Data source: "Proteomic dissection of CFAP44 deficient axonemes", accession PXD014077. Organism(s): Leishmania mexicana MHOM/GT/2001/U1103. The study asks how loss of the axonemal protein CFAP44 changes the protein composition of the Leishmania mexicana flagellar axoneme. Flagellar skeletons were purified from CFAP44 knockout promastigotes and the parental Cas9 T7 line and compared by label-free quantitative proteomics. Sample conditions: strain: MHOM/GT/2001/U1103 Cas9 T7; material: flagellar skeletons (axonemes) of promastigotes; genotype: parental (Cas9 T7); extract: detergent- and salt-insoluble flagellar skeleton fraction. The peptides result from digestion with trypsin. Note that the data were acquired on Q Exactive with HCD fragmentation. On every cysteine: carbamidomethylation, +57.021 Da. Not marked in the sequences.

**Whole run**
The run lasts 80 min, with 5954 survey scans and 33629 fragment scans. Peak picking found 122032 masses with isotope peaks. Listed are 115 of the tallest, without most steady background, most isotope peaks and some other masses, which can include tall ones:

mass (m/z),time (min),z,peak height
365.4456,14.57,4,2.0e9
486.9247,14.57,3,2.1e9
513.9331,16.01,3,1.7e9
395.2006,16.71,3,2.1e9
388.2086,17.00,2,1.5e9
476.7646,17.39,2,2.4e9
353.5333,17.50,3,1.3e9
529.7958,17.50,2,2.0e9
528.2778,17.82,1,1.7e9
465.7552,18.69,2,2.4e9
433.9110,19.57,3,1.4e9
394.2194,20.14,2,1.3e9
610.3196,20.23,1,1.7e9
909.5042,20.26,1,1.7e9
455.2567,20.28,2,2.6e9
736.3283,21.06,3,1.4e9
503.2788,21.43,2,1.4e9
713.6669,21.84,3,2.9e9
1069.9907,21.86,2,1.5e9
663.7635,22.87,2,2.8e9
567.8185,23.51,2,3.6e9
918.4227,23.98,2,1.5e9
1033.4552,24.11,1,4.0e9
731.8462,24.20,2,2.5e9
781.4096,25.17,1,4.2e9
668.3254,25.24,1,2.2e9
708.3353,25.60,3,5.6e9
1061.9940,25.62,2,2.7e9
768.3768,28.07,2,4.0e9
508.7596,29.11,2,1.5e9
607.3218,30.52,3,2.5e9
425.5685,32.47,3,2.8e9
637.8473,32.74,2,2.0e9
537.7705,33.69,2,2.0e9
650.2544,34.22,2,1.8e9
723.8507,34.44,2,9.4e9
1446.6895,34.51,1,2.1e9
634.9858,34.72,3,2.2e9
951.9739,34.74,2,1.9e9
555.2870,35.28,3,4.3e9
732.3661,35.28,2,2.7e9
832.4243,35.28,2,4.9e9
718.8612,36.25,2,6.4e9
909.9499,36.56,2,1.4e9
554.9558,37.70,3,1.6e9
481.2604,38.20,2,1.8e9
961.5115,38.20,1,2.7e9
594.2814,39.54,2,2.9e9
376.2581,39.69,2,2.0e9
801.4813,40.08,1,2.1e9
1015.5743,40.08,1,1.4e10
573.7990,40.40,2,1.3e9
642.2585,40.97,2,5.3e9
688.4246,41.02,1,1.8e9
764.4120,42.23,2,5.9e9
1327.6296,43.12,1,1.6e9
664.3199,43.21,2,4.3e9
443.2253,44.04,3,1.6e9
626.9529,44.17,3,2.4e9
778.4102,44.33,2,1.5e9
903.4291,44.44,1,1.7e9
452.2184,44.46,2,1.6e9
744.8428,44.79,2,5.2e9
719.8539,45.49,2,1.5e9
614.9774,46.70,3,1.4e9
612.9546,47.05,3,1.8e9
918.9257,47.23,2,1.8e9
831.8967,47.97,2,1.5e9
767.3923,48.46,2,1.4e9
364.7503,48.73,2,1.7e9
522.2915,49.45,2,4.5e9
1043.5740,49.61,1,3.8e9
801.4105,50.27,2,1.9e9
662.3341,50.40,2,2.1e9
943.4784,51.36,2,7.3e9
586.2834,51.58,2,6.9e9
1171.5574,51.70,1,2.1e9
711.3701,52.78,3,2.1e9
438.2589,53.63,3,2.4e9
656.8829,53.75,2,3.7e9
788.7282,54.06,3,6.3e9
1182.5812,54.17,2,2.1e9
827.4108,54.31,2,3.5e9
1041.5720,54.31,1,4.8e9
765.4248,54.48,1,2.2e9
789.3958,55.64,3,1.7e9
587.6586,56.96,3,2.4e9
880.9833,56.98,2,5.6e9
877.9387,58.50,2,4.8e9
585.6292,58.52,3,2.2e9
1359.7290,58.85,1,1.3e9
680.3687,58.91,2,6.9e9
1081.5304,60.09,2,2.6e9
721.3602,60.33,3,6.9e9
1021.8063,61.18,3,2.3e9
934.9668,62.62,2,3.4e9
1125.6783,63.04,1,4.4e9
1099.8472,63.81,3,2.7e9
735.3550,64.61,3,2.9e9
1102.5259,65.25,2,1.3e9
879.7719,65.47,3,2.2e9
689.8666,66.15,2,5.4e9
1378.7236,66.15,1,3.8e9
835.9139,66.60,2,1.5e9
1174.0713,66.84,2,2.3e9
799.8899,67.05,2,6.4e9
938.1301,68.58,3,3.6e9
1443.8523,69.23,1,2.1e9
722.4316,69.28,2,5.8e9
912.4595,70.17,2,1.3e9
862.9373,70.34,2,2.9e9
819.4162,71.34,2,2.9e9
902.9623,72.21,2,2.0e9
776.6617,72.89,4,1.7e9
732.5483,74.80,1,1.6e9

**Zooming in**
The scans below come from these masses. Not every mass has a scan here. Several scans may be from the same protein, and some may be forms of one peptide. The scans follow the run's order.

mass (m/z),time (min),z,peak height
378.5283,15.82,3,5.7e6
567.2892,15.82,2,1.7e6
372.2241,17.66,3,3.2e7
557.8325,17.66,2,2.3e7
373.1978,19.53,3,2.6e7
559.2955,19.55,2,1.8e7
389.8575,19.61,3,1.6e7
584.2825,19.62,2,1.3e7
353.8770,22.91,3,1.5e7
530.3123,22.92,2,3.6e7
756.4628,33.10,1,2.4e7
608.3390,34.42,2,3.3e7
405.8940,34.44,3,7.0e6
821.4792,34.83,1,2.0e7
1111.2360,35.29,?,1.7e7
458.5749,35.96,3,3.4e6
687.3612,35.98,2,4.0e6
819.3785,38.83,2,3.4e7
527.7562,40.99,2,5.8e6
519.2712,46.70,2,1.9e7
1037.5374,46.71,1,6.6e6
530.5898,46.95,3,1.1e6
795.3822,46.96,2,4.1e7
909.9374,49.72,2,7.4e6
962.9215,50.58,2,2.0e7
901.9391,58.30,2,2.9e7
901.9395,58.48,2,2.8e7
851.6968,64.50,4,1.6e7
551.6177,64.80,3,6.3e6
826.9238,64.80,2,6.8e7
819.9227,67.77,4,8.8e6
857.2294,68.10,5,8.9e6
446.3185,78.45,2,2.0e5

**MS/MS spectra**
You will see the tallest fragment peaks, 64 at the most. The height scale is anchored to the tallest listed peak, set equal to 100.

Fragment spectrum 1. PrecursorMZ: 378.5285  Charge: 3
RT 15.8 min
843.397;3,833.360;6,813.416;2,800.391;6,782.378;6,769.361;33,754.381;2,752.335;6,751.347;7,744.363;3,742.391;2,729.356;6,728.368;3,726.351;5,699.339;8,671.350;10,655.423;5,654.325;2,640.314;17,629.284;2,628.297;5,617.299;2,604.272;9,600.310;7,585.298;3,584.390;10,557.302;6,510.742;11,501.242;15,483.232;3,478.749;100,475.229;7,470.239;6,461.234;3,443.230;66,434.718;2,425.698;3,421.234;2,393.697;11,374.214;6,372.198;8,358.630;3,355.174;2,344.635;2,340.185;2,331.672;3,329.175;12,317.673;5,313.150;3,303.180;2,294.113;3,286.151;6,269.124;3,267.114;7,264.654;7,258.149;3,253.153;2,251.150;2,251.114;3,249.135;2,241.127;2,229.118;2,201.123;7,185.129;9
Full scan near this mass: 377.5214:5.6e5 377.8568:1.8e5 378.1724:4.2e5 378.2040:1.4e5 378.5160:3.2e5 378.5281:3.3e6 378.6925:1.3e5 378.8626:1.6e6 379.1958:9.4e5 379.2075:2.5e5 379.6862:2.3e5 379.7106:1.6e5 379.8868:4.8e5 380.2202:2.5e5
Ion assignments: 185.129: b2; 372.198: y3-CH4SO; 393.697: y6-CH4SO 2+; 425.698: y6 2+; 443.230: y7-CH4SO 2+; 475.229: y7 2+; 478.749: y8-CH4SO 2+; 501.242: y4-CH4SO; 510.742: y8 2+; 833.360: y6-NH3
Rank 1: LAVERENM(ox)R [0.90]
Source protein: BRE1 E3 ubiquitin ligase (LMXM_32_0590, E9B3P0)

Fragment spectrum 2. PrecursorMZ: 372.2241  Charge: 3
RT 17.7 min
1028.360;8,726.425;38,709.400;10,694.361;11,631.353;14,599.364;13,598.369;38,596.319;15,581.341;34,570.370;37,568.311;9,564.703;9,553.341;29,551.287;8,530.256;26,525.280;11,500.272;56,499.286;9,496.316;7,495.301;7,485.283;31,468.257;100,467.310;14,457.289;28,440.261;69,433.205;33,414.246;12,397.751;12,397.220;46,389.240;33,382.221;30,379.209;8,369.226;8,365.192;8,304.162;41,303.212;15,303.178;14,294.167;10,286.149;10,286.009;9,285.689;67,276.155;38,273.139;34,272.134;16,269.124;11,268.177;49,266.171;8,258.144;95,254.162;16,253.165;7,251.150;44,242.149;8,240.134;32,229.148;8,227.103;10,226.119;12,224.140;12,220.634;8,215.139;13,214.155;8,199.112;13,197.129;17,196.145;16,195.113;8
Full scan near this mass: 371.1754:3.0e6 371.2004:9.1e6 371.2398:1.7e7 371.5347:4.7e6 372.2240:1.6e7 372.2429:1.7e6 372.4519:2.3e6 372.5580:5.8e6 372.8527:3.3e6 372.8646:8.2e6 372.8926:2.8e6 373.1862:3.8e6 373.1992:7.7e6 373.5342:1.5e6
Ion assignments: 199.112: b3-NH3 2+; 214.155: int. IQ-CO; 242.149: int. IQ; 258.144: y2-H2O; 268.177: b2-NH3; 276.155: y2; 286.149: int. RE; 389.240: y3; 397.220: b3-NH3; 414.246: b3; 457.289: a4; 468.257: b4-NH3; 485.283: b4; 499.286: y4-H2O; 500.272: y4-NH3; 570.370: a5; 581.341: b5-NH3; 598.369: b5; 709.400: b6-NH3; 726.425: b6
Rank 1: KREAIQLEK [0.99]
Source protein: BRE1 E3 ubiquitin ligase (LMXM_32_0590, E9B3P0)

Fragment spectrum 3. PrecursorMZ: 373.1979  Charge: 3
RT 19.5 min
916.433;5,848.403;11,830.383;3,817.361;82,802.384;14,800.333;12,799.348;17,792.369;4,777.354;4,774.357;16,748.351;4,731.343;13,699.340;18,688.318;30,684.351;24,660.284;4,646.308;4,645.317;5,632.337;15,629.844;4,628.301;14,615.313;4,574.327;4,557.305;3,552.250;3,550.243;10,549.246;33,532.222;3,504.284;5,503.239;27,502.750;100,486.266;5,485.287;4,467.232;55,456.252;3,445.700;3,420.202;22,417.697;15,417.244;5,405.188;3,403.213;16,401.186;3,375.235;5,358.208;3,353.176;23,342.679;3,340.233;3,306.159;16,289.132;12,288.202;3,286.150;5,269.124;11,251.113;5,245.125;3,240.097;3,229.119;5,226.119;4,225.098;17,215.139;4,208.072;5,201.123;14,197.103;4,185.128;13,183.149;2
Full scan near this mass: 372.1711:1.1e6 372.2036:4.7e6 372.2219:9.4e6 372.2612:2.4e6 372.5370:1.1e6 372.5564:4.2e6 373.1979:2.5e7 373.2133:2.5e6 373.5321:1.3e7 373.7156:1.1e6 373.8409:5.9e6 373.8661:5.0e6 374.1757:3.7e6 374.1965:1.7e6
Compared with scan 1, the neutral mass is about 15.99 Da lighter. The peaks in common include that scan's b2. Moved by the same mass, divided by the ion's charge: scan 1's y6 2+ to 417.697, y7 2+ to 467.232, y8 2+ to 502.750.
Ion assignments: 185.128: b2; 201.123: int. VE-CO; 229.119: int. VE; 286.150: int. ER; 289.132: y2-NH3; 306.159: y2; 353.176: y5 2+; 417.697: y6 2+; 420.202: y3; 467.232: y7 2+; 502.750: y8 2+; 532.222: y4-NH3; 549.246: y4; 688.318: y5-NH3; 817.361: y6-NH3; 916.433: y7-NH3
Rank 1: LAVERENMR [0.99]
Source protein: BRE1 E3 ubiquitin ligase (LMXM_32_0590, E9B3P0)

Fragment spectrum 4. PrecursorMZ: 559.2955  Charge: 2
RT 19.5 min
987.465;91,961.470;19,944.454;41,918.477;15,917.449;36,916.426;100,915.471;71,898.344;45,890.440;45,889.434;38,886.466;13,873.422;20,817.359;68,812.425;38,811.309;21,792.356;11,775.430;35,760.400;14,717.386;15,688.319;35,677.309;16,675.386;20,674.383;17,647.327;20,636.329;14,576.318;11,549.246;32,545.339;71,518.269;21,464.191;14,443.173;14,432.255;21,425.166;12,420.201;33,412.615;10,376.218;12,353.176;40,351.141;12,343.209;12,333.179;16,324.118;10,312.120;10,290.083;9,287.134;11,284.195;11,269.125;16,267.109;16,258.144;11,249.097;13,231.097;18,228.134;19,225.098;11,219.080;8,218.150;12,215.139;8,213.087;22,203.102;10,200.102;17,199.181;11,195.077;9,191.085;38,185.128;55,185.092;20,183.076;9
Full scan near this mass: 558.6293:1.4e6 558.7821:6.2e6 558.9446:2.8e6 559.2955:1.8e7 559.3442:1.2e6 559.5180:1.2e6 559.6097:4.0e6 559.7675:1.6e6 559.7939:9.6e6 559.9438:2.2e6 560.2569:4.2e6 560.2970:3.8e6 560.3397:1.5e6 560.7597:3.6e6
The same neutral mass as scan 3, in a different charge state and at about the same time. Recurring here: scan 3's b2, y3, y4 and y5 2+.
Ion assignments: 185.128: b2; 284.195: b3; 353.176: y5 2+; 420.201: y3; 549.246: y4; 688.319: y5-NH3; 812.425: b7; 817.359: y6-NH3; 916.426: y7-NH3; 987.465: y8-NH3
Rank 1: LAVERENMR [0.99]
Source protein: BRE1 E3 ubiquitin ligase (LMXM_32_0590, E9B3P0)

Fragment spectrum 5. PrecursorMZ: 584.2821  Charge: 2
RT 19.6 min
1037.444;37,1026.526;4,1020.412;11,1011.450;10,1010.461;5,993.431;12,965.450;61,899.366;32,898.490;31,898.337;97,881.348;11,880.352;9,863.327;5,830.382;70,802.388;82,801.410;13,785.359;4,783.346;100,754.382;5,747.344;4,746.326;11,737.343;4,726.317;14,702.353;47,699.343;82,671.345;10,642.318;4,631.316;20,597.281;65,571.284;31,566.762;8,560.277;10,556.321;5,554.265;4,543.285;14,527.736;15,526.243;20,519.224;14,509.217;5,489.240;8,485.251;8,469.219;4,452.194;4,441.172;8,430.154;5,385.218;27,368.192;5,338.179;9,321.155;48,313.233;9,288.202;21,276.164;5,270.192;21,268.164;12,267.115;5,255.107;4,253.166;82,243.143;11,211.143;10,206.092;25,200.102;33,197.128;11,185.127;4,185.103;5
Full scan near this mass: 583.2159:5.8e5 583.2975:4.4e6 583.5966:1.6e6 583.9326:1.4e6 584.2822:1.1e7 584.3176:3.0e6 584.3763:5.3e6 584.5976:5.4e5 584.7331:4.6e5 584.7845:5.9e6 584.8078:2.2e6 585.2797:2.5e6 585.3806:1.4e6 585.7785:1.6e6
Ion assignments: 253.166: b2-NH3; 270.192: b2; 321.155: y2-NH3; 338.179: y2; 368.192: b3-NH3; 385.218: b3; 441.172: y8-NH3 2+; 452.194: y3-NH3; 469.219: y3; 509.217: y4-NH3; 519.224: y9-NH3 2+; 526.243: y4; 527.736: y9 2+; 543.285: a5; 554.265: b5-NH3; 571.284: b5; 597.281: y5; 642.318: b6; 671.345: a7; 699.343: b7; 726.317: y6; 783.346: y7; 802.388: a8; 830.382: b8; 880.352: y8-H2O; 881.348: y8-NH3; 965.450: a9; 993.431: b9; 1037.444: y9-NH3
Rank 1: LRDGEAGMYR [0.99]
Source protein: BRE1 E3 ubiquitin ligase (LMXM_32_0590, E9B3P0)
Another precursor seems to contribute: AAGAPVAAAGGAER/2 at m/z 584.81, with 200.102: b3; 489.240: y5; 560.277: y6; 631.316: y7; 702.353: y8; 1026.526: y12

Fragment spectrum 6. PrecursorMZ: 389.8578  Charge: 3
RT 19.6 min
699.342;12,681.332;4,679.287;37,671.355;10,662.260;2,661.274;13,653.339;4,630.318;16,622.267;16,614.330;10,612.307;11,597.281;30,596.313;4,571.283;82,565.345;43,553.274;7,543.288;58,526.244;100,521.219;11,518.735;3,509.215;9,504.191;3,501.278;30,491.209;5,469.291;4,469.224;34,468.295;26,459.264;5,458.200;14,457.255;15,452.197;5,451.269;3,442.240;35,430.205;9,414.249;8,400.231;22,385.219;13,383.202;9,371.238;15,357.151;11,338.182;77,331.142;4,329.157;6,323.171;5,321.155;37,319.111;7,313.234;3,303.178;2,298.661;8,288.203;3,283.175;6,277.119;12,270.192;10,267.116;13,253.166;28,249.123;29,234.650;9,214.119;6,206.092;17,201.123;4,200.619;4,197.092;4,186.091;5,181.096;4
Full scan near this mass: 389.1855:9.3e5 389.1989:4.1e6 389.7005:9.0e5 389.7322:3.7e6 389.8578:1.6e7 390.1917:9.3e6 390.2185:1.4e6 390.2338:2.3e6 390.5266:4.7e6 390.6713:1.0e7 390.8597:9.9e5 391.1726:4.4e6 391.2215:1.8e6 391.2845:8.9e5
Same neutral mass as scan 5, at another charge and at about the same time. The peaks in common include scan 5's b2, b3, b5, b7, y2, y3, y4 and y5.
Ion assignments: 253.166: b2-NH3; 270.192: b2; 321.155: y2-NH3; 329.157: int. RDG; 338.182: y2; 385.219: b3; 414.249: a4; 442.240: b4; 452.197: y3-NH3; 458.200: int. RDGE; 469.224: y3; 509.215: y4-NH3; 518.735: y9-H2O 2+; 526.244: y4; 543.288: a5; 553.274: b5-H2O; 571.283: b5; 597.281: y5; 681.332: b7-H2O; 699.342: b7
Rank 1: LRDGEAGMYR [0.99]
Source protein: BRE1 E3 ubiquitin ligase (LMXM_32_0590, E9B3P0)

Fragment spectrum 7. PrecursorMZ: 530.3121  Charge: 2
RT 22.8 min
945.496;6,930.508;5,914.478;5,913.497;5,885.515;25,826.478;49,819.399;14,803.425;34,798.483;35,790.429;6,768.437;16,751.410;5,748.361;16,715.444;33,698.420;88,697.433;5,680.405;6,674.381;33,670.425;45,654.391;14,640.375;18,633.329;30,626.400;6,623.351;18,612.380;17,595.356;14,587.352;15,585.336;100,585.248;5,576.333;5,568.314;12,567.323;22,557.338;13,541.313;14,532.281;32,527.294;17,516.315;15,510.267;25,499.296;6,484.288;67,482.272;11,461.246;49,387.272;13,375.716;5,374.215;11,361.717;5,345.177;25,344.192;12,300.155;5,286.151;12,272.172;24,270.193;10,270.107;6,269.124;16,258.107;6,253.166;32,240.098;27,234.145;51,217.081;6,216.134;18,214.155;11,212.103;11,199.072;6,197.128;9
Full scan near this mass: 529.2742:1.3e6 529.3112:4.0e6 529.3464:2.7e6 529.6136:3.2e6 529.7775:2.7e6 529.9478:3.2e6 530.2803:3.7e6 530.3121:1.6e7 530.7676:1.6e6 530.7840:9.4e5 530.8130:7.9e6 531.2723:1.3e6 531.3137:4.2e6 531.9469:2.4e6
Ion assignments: 216.134: y2-H2O; 234.145: y2; 253.166: b2-NH3; 270.193: b2; 344.192: y3-H2O; 345.177: y3-NH3; 484.288: b4; 557.338: a5; 567.323: b5-H2O; 568.314: b5-NH3; 576.333: y5; 585.336: b5; 670.425: a6; 680.405: b6-H2O; 698.420: b6; 790.429: y7; 798.483: a7; 826.478: b7
Rank 1: IRVDTLQSK [0.99]
Source protein: BRE1 E3 ubiquitin ligase (LMXM_32_0590, E9B3P0)

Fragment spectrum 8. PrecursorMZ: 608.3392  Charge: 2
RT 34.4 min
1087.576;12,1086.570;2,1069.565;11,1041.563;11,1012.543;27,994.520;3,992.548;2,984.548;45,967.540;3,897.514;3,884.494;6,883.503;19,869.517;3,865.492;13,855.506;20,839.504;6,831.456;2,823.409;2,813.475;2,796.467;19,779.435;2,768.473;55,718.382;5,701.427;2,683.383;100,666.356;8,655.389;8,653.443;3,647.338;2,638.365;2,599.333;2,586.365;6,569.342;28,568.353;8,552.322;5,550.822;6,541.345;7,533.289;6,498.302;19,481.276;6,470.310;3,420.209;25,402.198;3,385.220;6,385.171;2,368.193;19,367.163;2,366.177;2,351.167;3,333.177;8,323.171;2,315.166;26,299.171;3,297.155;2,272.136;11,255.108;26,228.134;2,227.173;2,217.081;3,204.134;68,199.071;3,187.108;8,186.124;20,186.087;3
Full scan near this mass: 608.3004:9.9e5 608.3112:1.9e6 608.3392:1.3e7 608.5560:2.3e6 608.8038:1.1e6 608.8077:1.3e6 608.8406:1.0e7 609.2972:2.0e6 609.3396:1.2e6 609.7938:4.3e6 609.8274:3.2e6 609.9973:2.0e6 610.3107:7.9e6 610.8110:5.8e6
Ion assignments: 186.087: int. AN; 186.124: y2-H2O; 187.108: y2-NH3; 199.071: int. SE-H2O; 204.134: y2; 217.081: int. SE; 227.173: int. LL; 228.134: int. NI; 255.108: b2-NH3; 272.136: b2; 299.171: int. LAN; 315.166: y3-H2O; 333.177: y3; 368.193: b3-NH3; 385.220: b3; 402.198: y4-H2O; 420.209: y4; 470.310: a4; 481.276: b4-NH3; 498.302: b4; 533.289: y5; 541.345: a5; 550.822: y10 2+; 569.342: b5; 599.333: precursor-H2O 2+; 647.338: y6; 655.389: a6; 666.356: b6-NH3; 683.383: b6; 718.382: y7; 768.473: a7; 779.435: b7-NH3; 796.467: b7; 831.456: y8; 855.506: a8; 865.492: b8-H2O; 883.503: b8; 984.548: a9; 1012.543: b9; 1041.563: a10; 1069.565: b10
Rank 1: DRLLANISEGK [0.99]
Source protein: BRE1 E3 ubiquitin ligase (LMXM_32_0590, E9B3P0)

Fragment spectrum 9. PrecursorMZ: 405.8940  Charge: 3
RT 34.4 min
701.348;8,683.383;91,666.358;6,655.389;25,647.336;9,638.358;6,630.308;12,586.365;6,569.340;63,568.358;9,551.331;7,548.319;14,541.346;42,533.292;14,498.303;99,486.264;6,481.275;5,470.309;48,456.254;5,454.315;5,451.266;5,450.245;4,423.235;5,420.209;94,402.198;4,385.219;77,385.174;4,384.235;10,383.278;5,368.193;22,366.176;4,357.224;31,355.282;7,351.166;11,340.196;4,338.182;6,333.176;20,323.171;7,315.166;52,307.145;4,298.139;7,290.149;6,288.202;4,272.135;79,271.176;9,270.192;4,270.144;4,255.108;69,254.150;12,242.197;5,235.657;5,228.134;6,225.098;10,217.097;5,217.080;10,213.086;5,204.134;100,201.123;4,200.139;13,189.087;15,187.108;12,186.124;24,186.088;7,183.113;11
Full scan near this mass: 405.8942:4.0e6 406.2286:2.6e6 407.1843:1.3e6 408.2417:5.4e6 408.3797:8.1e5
Same neutral mass as scan 8, at another charge and at about the same time. Recurring here: scan 8's b4, b5, b6, y2, y3, y4, y5 and y6.
Ion assignments: 183.113: int. IS-H2O; 186.088: int. AN; 186.124: y2-H2O; 187.108: y2-NH3; 189.087: int. SE-CO; 200.139: int. NI-CO; 201.123: int. IS; 204.134: y2; 217.080: int. SE; 228.134: int. NI; 242.197: int. RL-CO; 255.108: b2-NH3; 270.192: int. RL; 272.135: b2; 315.166: y3-H2O; 333.176: y3; 357.224: a3; 368.193: b3-NH3; 383.278: int. RLL; 385.219: b3; 402.198: y4-H2O; 420.209: y4; 454.315: int. RLLA; 470.309: a4; 481.275: b4-NH3; 498.303: b4; 533.292: y5; 541.346: a5; 551.331: b5-H2O; 569.340: b5; 630.308: y6-NH3; 647.336: y6; 655.389: a6; 666.358: b6-NH3; 683.383: b6; 701.348: y7-NH3
Rank 1: DRLLANISEGK [0.99]
Source protein: BRE1 E3 ubiquitin ligase (LMXM_32_0590, E9B3P0)

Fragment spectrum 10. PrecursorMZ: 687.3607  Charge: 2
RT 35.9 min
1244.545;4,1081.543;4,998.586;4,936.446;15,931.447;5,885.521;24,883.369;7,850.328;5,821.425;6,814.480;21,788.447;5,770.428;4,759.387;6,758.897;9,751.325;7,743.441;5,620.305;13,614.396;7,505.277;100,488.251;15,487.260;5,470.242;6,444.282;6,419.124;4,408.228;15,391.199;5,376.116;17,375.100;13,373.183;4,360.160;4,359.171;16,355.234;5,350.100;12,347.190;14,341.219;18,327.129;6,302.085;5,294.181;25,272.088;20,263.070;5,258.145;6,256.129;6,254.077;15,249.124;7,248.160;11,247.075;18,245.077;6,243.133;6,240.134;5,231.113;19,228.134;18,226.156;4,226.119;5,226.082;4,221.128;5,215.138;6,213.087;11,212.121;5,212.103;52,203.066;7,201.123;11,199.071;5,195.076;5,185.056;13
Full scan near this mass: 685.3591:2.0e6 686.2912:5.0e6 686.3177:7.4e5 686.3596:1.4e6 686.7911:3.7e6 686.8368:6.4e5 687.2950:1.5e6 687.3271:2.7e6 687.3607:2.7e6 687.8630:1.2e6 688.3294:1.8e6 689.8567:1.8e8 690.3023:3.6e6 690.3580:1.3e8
Ion assignments: 226.156: y2-H2O; 247.075: b2; 376.116: b3; 614.396: y5; 743.441: y6; 814.480: y7; 885.521: y8; 998.586: y9
Rank 1: MDELAAETLRPK [0.90]
Source protein: tRNA nucleotidyltransferase (LMXM_04_1190, E9AKA0)

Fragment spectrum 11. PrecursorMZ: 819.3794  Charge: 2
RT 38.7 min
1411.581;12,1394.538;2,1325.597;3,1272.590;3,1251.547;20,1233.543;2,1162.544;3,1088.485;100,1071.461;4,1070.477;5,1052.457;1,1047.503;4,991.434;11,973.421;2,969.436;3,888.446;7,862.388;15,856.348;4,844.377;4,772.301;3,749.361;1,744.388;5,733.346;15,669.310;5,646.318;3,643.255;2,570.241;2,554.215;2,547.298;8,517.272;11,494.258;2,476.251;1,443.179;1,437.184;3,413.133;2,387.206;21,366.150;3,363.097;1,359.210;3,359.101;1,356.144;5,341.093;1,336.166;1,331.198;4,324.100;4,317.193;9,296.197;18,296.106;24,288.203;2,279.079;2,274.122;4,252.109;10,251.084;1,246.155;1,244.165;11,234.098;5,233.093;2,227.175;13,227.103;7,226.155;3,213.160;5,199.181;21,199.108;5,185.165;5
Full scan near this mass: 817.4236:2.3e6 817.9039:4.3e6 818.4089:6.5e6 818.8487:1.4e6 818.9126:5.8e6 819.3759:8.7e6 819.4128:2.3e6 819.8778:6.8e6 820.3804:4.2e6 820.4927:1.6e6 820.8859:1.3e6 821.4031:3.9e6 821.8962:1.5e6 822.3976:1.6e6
Ion assignments: 199.108: int. PE-CO; 199.181: a2; 227.103: int. PE; 227.175: b2; 246.155: y2; 274.122: int. LC; 296.106: int. CY-CO; 317.193: y3; 324.100: int. CY; 356.144: int. PEE; 359.210: a3; 387.206: b3; 437.184: int. LCY; 443.179: int. PEES; 517.272: y5; 643.255: int. PEESEA; 646.318: y6; 733.346: y7; 844.377: y8-H2O; 862.388: y8; 973.421: y9-H2O; 991.434: y9; 1070.477: y10-H2O; 1071.461: y10-NH3; 1088.485: y10; 1233.543: y11-H2O; 1251.547: y11; 1411.581: y12
Rank 1: LLCYPEESEAEAAR [0.99]
Source protein: BRE1 E3 ubiquitin ligase (LMXM_32_0590, E9B3P0)

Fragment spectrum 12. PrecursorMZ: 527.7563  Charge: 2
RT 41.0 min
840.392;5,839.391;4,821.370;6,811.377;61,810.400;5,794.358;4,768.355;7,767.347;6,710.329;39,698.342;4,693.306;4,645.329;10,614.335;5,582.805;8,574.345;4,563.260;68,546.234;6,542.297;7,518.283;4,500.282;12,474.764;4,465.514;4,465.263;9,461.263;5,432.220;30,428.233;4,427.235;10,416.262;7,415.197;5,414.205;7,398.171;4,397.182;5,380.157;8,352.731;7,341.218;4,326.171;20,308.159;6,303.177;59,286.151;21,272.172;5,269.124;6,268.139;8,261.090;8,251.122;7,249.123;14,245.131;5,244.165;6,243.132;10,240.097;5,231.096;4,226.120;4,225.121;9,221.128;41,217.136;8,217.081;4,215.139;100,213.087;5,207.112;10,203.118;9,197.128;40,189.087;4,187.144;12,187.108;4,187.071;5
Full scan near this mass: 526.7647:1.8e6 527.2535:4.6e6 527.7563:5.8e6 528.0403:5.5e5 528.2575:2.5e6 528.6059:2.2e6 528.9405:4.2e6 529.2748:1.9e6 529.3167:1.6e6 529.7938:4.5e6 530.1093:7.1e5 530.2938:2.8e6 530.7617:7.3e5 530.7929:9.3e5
Ion assignments: 215.139: a2; 221.128: int. TF-CO; 225.121: b2-H2O; 243.132: b2; 249.123: int. TF; 261.090: int. ME; 286.151: y2-NH3; 303.177: y2; 326.171: b3-H2O; 397.182: y6-H2O 2+; 414.205: y3-H2O; 415.197: y3-NH3; 432.220: y3; 546.234: y4-NH3; 563.260: y4; 693.306: y5-NH3; 710.329: y5; 811.377: y6
Rank 1: EITFMEQR picked at isotope +1 [0.99]
Source protein: BRE1 E3 ubiquitin ligase (LMXM_32_0590, E9B3P0)

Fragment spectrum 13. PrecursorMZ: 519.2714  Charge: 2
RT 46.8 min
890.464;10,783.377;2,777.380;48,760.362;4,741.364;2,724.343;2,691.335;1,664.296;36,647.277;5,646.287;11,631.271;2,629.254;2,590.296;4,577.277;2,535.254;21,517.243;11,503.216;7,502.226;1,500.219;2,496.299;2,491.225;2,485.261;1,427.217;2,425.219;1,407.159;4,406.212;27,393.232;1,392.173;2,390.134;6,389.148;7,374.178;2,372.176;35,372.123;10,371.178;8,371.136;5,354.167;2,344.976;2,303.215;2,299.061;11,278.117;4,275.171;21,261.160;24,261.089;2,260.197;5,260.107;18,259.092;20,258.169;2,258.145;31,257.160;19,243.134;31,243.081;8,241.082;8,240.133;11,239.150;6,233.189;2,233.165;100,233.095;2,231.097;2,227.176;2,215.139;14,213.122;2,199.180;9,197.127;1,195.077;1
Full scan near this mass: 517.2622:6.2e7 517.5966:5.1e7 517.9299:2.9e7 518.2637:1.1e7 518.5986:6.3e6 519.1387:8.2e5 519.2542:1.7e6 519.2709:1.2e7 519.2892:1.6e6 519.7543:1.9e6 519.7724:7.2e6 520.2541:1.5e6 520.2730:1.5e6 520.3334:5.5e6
Ion assignments: 199.180: int. LI-CO; 215.139: int. IE-CO; 227.176: int. LI; 231.097: int. EE-CO; 233.095: int. EM-CO; 233.165: a2; 241.082: int. EE-H2O; 243.081: int. EM-H2O; 243.134: int. IE; 257.160: y2-H2O; 258.145: y2-NH3; 259.092: int. EE; 260.107: int. MQ; 261.089: int. EM; 261.160: b2; 275.171: y2; 354.167: int. IEE-H2O; 371.136: int. EMQ-H2O; 372.123: int. EEM-H2O; 372.176: int. IEE; 389.148: int. EMQ; 390.134: int. EEM; 406.212: y3; 485.261: int. LIEE; 503.216: int. IEEM; 517.243: y4-H2O; 535.254: y4; 646.287: y5-H2O; 647.277: y5-NH3; 664.296: y5; 777.380: y6; 890.464: y7
Rank 1: FLIEEMQK [0.99]
Source protein: BRE1 E3 ubiquitin ligase (LMXM_32_0590, E9B3P0)

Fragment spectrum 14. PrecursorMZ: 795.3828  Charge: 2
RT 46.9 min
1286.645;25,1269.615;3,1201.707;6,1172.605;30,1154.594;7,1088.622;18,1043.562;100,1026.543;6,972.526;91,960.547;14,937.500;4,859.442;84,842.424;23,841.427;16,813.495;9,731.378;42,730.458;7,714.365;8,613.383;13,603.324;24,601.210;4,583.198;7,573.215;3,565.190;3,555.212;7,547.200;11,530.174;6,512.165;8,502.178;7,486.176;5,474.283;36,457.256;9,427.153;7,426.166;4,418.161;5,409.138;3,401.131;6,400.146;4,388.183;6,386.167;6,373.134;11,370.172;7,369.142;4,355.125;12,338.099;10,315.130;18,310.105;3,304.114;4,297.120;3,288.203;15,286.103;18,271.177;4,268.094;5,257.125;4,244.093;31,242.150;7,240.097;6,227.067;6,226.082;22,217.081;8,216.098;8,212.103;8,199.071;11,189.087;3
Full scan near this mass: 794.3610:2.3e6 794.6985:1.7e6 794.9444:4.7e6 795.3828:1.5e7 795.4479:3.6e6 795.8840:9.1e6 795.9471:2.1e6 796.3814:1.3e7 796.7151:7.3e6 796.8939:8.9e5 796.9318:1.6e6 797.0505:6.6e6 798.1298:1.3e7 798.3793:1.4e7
Ion assignments: 189.087: int. SE-CO; 199.071: int. SE-H2O; 216.098: int. EN-CO; 217.081: int. SE; 226.082: int. EN-H2O; 242.150: int. LQ; 244.093: int. EN; 257.125: int. QQ; 271.177: y2-NH3; 286.103: b3-H2O; 288.203: y2; 297.120: int. NEA-H2O; 304.114: b3; 315.130: int. NEA; 355.125: int. ENE-H2O; 373.134: int. ENE; 386.167: int. QQE; 400.146: b4-H2O; 401.131: b4-NH3; 418.161: b4; 457.256: y3-NH3; 474.283: y3; 530.174: b5-NH3; 547.200: b5; 601.210: b6-NH3; 603.324: y4; 731.378: y5; 841.427: y6-H2O; 859.442: y6; 972.526: y7; 1026.543: y8-NH3; 1043.562: y8; 1154.594: y9-H2O; 1172.605: y9; 1269.615: y10-NH3; 1286.645: y10
Rank 1: SSENEALQQEWIR [0.98]
Source protein: BRE1 E3 ubiquitin ligase (LMXM_32_0590, E9B3P0)

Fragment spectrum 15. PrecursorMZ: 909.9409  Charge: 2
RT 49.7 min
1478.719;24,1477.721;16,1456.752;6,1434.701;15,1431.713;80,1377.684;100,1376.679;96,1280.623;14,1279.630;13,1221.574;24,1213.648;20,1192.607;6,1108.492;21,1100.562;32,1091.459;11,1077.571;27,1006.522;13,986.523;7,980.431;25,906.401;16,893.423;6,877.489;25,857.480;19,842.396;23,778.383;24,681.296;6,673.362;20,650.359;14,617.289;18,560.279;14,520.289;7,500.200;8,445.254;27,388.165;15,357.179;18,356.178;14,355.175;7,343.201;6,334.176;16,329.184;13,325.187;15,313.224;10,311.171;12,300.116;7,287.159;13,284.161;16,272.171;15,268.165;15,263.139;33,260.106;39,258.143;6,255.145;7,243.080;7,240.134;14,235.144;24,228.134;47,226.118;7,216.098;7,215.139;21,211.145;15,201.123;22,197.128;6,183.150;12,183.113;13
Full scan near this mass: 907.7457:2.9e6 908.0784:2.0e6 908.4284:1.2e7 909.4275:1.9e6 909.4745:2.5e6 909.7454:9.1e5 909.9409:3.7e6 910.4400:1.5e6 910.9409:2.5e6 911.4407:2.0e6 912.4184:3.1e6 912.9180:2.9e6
Ion assignments: 216.098: b2; 445.254: y4; 560.279: y5; 673.362: y6; 857.480: y8; 986.523: y9; 1100.562: y10; 1213.648: y11; 1456.752: y13
Rank 1: NTM(ox)NEINEAILDAQAR [0.90]
Source protein: BRE1 E3 ubiquitin ligase (LMXM_32_0590, E9B3P0)

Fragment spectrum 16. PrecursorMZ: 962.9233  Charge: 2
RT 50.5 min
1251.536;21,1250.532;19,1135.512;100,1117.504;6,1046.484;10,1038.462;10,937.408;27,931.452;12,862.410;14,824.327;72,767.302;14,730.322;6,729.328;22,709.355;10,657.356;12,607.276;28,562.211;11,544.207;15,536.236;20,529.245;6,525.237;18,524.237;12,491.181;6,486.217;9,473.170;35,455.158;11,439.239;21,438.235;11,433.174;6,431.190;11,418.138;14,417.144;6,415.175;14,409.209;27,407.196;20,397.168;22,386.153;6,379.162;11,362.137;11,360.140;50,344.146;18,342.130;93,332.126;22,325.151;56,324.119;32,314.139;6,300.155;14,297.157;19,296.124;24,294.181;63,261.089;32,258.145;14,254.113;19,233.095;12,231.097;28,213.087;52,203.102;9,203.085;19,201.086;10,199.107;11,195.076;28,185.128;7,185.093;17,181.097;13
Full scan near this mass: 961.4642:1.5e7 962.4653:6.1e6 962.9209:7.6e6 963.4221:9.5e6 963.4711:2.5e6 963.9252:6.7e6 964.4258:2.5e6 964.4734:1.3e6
Ion assignments: 181.097: int. PT-H2O; 185.128: int. AL; 199.107: int. PT; 201.086: int. AE; 203.085: int. MA; 203.102: a2; 213.087: b2-H2O; 231.097: b2; 233.095: int. EM-CO; 258.145: y2-H2O; 261.089: int. EM; 300.155: int. ALD; 332.126: int. EMA; 342.130: b3-H2O; 360.140: b3; 362.137: int. TEM; 407.196: y3; 418.138: int. GCAE; 433.174: int. TEMA; 473.170: b4-H2O; 491.181: b4; 529.245: int. PTIGC; 536.236: y4; 544.207: b5-H2O; 562.211: b5; 607.276: y5; 767.302: y6; 824.327: y7; 937.408: y8; 1038.462: y9; 1117.504: y10-H2O; 1135.512: y10; 1250.532: y11; 1251.536: y11 13C
Rank 1: ETEMALDPTIGCAEMEK [0.99]
Source protein: BRE1 E3 ubiquitin ligase (LMXM_32_0590, E9B3P0)

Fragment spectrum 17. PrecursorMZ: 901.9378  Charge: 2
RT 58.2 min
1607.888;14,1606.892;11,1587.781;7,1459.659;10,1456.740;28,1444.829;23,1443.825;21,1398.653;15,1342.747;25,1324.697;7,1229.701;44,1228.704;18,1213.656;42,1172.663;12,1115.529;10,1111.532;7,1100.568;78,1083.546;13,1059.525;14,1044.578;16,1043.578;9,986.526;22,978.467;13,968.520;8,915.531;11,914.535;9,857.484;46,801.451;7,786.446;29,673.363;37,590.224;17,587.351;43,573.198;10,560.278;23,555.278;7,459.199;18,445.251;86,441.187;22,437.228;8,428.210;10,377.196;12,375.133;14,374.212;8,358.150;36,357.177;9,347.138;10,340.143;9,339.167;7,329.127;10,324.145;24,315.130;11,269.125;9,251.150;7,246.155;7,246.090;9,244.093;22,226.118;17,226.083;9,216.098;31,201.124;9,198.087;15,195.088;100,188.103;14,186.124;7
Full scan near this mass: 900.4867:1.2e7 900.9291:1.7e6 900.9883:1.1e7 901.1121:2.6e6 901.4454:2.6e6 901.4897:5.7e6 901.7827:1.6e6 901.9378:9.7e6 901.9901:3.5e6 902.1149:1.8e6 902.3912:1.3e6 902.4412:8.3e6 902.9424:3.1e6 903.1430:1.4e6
Against scan 15, the neutral mass is about 16.01 Da lighter. Shared peaks include scan 15's y4, y5, y6, y8, y9, y10, y11 and y13.
Ion assignments: 188.103: a2; 198.087: b2-H2O; 216.098: b2; 226.083: int. NE-H2O; 244.093: int. NE; 246.090: int. MN; 246.155: y2; 315.130: int. NEA; 329.127: b3-H2O; 339.167: int. NEI-H2O; 347.138: b3; 357.177: int. NEI; 374.212: y3; 375.133: int. MNE; 445.251: y4; 560.278: y5; 573.198: b5-NH3; 590.224: b5; 673.363: y6; 786.446: y7; 857.484: y8; 968.520: y9-H2O; 986.526: y9; 1083.546: y10-NH3; 1100.568: y10; 1213.656: y11; 1324.697: y12-H2O; 1456.740: y13; 1587.781: y14
Rank 1: NTMNEINEAILDAQAR [0.99]
Source protein: BRE1 E3 ubiquitin ligase (LMXM_32_0590, E9B3P0)
Another precursor seems to contribute: GHYTIGKEIVDLALDR/2 at m/z 900.48, with 195.088: b2; 358.150: b3; 459.199: b4; 587.351: y5; 801.451: y7; 914.535: y8; 1043.578: y9

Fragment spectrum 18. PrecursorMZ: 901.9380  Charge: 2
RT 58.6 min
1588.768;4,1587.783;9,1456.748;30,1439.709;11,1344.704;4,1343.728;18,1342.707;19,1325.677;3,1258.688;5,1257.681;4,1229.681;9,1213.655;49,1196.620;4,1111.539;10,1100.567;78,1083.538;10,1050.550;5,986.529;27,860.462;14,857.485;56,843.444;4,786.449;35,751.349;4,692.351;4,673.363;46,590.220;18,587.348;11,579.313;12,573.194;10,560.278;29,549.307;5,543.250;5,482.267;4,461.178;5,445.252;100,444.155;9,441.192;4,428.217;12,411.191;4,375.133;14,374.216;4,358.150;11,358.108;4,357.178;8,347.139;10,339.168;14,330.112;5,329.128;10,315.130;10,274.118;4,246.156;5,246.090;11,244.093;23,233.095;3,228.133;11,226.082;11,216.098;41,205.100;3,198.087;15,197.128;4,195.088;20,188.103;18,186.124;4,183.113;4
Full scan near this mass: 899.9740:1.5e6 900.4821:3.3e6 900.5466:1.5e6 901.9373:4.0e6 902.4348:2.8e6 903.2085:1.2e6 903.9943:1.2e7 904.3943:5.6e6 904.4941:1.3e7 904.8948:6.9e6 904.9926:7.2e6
Same precursor as scan 17 and at about the same time. The peaks in common include scan 17's y6, y7, y8, y9, y10, y11, y13 and y14.
Ion assignments: 188.103: a2; 198.087: b2-H2O; 205.100: int. TM-CO; 216.098: b2; 226.082: int. NE-H2O; 228.133: int. IN; 233.095: int. TM; 244.093: int. NE; 246.090: int. MN; 246.156: y2; 315.130: int. NEA; 329.128: b3-H2O; 330.112: b3-NH3; 339.168: int. NEI-H2O; 347.139: b3; 357.178: int. NEI; 374.216: y3; 375.133: int. MNE; 428.217: int. INEA; 444.155: b4-NH3; 445.252: y4; 461.178: b4; 543.250: y5-NH3; 560.278: y5; 573.194: b5-NH3; 590.220: b5; 673.363: y6; 786.449: y7; 857.485: y8; 986.529: y9; 1083.538: y10-NH3; 1100.567: y10; 1196.620: y11-NH3; 1213.655: y11; 1325.677: y12-NH3; 1342.707: y12; 1439.709: y13-NH3; 1456.748: y13; 1587.783: y14
Rank 1: NTMNEINEAILDAQAR [0.99]
Source protein: BRE1 E3 ubiquitin ligase (LMXM_32_0590, E9B3P0)

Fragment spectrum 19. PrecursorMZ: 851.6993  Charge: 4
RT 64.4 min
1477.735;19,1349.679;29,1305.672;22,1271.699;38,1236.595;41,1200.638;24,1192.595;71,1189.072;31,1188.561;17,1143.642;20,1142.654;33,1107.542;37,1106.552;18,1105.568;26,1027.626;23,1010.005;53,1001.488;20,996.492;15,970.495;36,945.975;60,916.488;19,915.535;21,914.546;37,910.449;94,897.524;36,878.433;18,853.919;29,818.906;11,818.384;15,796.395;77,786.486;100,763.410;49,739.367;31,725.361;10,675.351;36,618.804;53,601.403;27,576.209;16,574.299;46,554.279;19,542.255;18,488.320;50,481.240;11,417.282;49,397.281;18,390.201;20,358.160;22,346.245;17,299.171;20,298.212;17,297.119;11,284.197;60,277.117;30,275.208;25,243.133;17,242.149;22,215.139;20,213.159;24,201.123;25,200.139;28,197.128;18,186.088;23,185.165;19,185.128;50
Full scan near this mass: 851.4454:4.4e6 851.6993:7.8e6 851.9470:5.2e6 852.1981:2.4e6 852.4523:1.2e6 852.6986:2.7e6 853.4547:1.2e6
Ion assignments: 185.128: b2; 186.088: int. QG; 200.139: int. AK; 215.139: int. EI-CO; 242.149: int. IQ; 243.133: int. EI; 275.208: y2; 299.171: int. LQG; 346.245: y3; 358.160: int. IED; 417.282: y4; 488.320: y5; 554.279: b10 2+; 601.403: y6; 618.804: b11 2+; 675.351: b12 2+; 739.367: b13 2+; 786.486: y8; 796.395: b14 2+; 897.524: y9-NH3; 910.449: b16 2+; 914.546: y9; 945.975: b17 2+; 970.495: b9; 1001.488: b18-NH3 2+; 1010.005: b18 2+; 1027.626: y10; 1107.542: b10; 1142.654: y11; 1188.561: b21 2+; 1189.072: b21 2+ 13C; 1236.595: b11; 1271.699: y12; 1349.679: b12; 1477.735: b13
Rank 1: IAADVDRTQHEIQNLDAQIEDLQGQIAAAKK picked at isotope +1 [0.99]
Source protein: BRE1 E3 ubiquitin ligase (LMXM_32_0590, E9B3P0)

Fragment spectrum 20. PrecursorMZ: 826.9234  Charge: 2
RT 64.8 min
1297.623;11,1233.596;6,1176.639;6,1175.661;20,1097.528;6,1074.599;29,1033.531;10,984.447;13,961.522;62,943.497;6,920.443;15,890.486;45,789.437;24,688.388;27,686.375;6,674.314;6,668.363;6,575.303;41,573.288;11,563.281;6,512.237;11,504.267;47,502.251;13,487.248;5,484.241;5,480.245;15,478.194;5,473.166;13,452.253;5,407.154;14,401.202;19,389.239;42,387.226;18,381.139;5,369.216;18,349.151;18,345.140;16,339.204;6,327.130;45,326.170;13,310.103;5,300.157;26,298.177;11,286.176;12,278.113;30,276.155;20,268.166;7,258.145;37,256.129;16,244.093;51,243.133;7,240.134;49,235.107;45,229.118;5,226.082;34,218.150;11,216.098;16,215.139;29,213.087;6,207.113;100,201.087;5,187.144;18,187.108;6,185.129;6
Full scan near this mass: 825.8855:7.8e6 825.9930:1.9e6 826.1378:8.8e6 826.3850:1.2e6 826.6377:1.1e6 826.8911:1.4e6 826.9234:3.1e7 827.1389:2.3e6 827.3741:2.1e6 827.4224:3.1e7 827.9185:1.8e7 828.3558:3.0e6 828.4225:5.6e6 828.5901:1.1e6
Ion assignments: 185.129: int. LA; 187.144: int. TL-CO; 207.113: a2; 215.139: int. TL; 216.098: int. NE-CO; 226.082: int. NE-H2O; 229.118: int. DL; 235.107: b2; 243.133: int. LE; 244.093: int. NE; 258.145: y2-H2O; 268.166: int. TLA-H2O; 276.155: y2; 278.113: int. YN; 286.176: int. TLA; 300.157: int. LAD; 327.130: int. NET-H2O; 345.140: int. NET; 349.151: b3; 387.226: int. TLAT; 389.239: y3; 401.202: int. TLAD; 407.154: int. YNE; 478.194: b4; 504.267: y4; 575.303: y5; 674.314: b6-H2O; 688.388: y6; 789.437: y7; 890.486: y8; 961.522: y9; 1074.599: y10; 1175.661: y11
Rank 1: AYNETLATTLADLEK [0.99]
Source protein: BRE1 E3 ubiquitin ligase (LMXM_32_0590, E9B3P0)

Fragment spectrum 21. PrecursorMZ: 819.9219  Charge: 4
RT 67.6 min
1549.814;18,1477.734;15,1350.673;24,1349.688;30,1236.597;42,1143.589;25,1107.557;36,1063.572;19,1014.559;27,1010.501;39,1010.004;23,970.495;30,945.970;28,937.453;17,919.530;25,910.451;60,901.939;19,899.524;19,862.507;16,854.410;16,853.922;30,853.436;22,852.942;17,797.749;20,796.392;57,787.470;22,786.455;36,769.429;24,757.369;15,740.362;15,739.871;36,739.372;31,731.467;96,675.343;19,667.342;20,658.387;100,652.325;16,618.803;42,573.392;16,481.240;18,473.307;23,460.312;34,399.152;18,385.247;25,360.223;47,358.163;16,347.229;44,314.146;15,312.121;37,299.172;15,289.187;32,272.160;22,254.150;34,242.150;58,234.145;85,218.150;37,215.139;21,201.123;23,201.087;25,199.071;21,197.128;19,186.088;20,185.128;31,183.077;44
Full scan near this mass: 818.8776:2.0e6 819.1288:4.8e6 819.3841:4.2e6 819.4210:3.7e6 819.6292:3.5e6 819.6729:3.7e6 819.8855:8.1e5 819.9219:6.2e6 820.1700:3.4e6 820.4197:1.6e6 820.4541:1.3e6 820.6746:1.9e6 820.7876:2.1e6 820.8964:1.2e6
Ion assignments: 185.128: b2; 186.088: int. QG; 201.123: y2-NH3; 218.150: y2; 242.150: int. IQ; 272.160: y3-NH3; 289.187: y3; 299.172: int. LQG; 314.146: int. QGQ; 358.163: int. IED; 360.223: y4; 473.307: y5; 618.803: b11 2+; 658.387: y7; 675.343: b12 2+; 739.372: b13 2+; 739.871: b13 2+ 13C; 769.429: y8-NH3; 786.455: y8; 796.392: b14 2+; 852.942: b15 2+; 853.436: b15 2+ 13C; 899.524: y9; 901.939: b16-NH3 2+; 910.451: b16 2+; 937.453: b17-NH3 2+; 945.970: b17 2+; 970.495: b9; 1010.004: b18 2+; 1010.501: b18 2+ 13C; 1014.559: y10; 1107.557: b10; 1143.589: y11; 1236.597: b11; 1349.688: b12; 1477.734: b13
Rank 1: IAADVDRTQHEIQNLDAQIEDLQGQIAAAK picked at isotope +2 [0.90]; alternatively IAADVDRTQHEIQNLDAQ(deam)IEDLQGQIAAAK picked at isotope +1 [0.10]
The 1 Da shift has two readings: isotope or deamidation.
Source protein: BRE1 E3 ubiquitin ligase (LMXM_32_0590, E9B3P0)

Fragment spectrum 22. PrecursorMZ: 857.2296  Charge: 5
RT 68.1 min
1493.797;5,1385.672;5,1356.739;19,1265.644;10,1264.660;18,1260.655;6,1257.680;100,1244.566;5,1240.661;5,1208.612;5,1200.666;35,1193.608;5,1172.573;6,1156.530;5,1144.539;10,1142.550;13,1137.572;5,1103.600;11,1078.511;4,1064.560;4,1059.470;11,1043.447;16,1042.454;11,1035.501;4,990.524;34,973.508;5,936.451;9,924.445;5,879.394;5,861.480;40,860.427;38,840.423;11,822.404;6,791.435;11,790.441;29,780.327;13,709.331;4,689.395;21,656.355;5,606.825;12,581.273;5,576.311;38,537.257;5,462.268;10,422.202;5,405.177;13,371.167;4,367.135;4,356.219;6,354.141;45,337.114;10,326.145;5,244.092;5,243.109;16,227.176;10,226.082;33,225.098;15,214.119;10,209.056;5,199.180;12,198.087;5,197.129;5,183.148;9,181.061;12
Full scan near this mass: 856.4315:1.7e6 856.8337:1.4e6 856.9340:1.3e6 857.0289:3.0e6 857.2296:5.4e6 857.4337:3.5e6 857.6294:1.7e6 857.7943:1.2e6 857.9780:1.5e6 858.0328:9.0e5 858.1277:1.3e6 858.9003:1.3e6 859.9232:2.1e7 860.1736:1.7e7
Ion assignments: 199.180: int. IL-CO; 225.098: b2-H2O; 226.082: b2-NH3; 227.176: int. IL; 243.109: b2; 244.092: int. DQ; 354.141: b3-NH3; 367.135: int. HND; 371.167: b3; 462.268: y4; 537.257: b9-H2O 2+; 576.311: y5; 581.273: b5-H2O; 689.395: y6; 709.331: b6-H2O; 790.441: y7; 822.404: b7-H2O; 840.423: b7; 861.480: y8; 924.445: b15-H2O 2+; 936.451: b8-H2O; 973.508: y9-NH3; 990.524: y9; 1103.600: y10; 1172.573: y22 2+; 1200.666: y11; 1240.661: y12-NH3; 1257.680: y12; 1264.660: y24 2+; 1356.739: y13; 1493.797: y14
Rank 1: QNQLDQLNHQYEQILAAHNDLQGDHVGPLEATINSLSR picked at isotope +2 [0.80]
Source protein: BRE1 E3 ubiquitin ligase (LMXM_32_0590, E9B3P0), if the peptide is right

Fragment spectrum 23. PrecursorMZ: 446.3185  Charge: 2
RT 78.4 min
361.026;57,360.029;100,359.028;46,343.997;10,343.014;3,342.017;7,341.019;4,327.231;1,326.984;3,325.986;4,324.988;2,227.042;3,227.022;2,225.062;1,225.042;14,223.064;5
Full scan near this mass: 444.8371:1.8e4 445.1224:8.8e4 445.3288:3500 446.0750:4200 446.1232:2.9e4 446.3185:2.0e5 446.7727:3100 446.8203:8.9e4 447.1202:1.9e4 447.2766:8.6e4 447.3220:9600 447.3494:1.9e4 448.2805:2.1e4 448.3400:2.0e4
Ion assignments: -
Rank 1: unassigned

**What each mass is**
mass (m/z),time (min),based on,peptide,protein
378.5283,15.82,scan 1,LAVERENM(ox)R,BRE1 E3 ubiquitin ligase (E9B3P0)
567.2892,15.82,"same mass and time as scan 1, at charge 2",LAVERENM(ox)R,BRE1 E3 ubiquitin ligase (E9B3P0)
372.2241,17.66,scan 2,KREAIQLEK,BRE1 E3 ubiquitin ligase (E9B3P0)
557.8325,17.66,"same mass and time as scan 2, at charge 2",KREAIQLEK,BRE1 E3 ubiquitin ligase (E9B3P0)
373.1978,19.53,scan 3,LAVERENMR,BRE1 E3 ubiquitin ligase (E9B3P0)
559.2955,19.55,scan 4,LAVERENMR,BRE1 E3 ubiquitin ligase (E9B3P0)
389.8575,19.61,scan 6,LRDGEAGMYR,BRE1 E3 ubiquitin ligase (E9B3P0)
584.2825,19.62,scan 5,LRDGEAGMYR,BRE1 E3 ubiquitin ligase (E9B3P0)
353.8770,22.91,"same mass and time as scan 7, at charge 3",IRVDTLQSK,BRE1 E3 ubiquitin ligase (E9B3P0)
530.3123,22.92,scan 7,IRVDTLQSK,BRE1 E3 ubiquitin ligase (E9B3P0)
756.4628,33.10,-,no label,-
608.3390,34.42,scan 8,DRLLANISEGK,BRE1 E3 ubiquitin ligase (E9B3P0)
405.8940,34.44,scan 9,DRLLANISEGK,BRE1 E3 ubiquitin ligase (E9B3P0)
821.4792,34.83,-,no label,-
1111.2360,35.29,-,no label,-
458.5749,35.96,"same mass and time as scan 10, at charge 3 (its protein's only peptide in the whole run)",MDELAAETLRPK,tRNA nucleotidyltransferase (E9AKA0) (rests on one peptide)
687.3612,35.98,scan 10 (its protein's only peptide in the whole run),MDELAAETLRPK,tRNA nucleotidyltransferase (E9AKA0) (rests on one peptide)
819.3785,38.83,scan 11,LLCYPEESEAEAAR,BRE1 E3 ubiquitin ligase (E9B3P0)
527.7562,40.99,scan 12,EITFMEQR picked at isotope +1,BRE1 E3 ubiquitin ligase (E9B3P0)
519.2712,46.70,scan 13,FLIEEMQK,BRE1 E3 ubiquitin ligase (E9B3P0)
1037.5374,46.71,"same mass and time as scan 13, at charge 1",FLIEEMQK,BRE1 E3 ubiquitin ligase (E9B3P0)
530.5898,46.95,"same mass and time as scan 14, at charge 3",SSENEALQQEWIR,BRE1 E3 ubiquitin ligase (E9B3P0)
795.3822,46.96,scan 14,SSENEALQQEWIR,BRE1 E3 ubiquitin ligase (E9B3P0)
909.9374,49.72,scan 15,NTM(ox)NEINEAILDAQAR,BRE1 E3 ubiquitin ligase (E9B3P0)
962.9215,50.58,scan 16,ETEMALDPTIGCAEMEK,BRE1 E3 ubiquitin ligase (E9B3P0)
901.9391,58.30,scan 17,NTMNEINEAILDAQAR,BRE1 E3 ubiquitin ligase (E9B3P0)
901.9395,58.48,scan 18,NTMNEINEAILDAQAR,BRE1 E3 ubiquitin ligase (E9B3P0)
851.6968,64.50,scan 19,IAADVDRTQHEIQNLDAQIEDLQGQIAAAKK picked at isotope +1,BRE1 E3 ubiquitin ligase (E9B3P0)
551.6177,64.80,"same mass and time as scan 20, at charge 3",AYNETLATTLADLEK,BRE1 E3 ubiquitin ligase (E9B3P0)
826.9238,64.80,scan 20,AYNETLATTLADLEK,BRE1 E3 ubiquitin ligase (E9B3P0)
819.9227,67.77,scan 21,IAADVDRTQHEIQNLDAQIEDLQGQIAAAK picked at isotope +2,BRE1 E3 ubiquitin ligase (E9B3P0)
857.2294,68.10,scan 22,QNQLDQLNHQYEQILAAHNDLQGDHVGPLEATINSLSR picked at isotope +2 (uncertain),"BRE1 E3 ubiquitin ligase (E9B3P0), if the peptide is right"
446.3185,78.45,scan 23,no label,-

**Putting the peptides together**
- Scans 1, 2, 3, 4, 5, 6, 7, 8, 9, 11, 12, 13, 14, 15, 16, 17, 18, 19, 20 and 21: 14 peptides of BRE1 E3 ubiquitin ligase (LMXM_32_0590, E9B3P0). These scans cover residues 415-438, 508-520, 530-545, 554-564, 617-625, 660-676, 680-687, 697-704, 733-741, 770-800 and 819-842 of its 875 residues. Scan 22 may belong here too.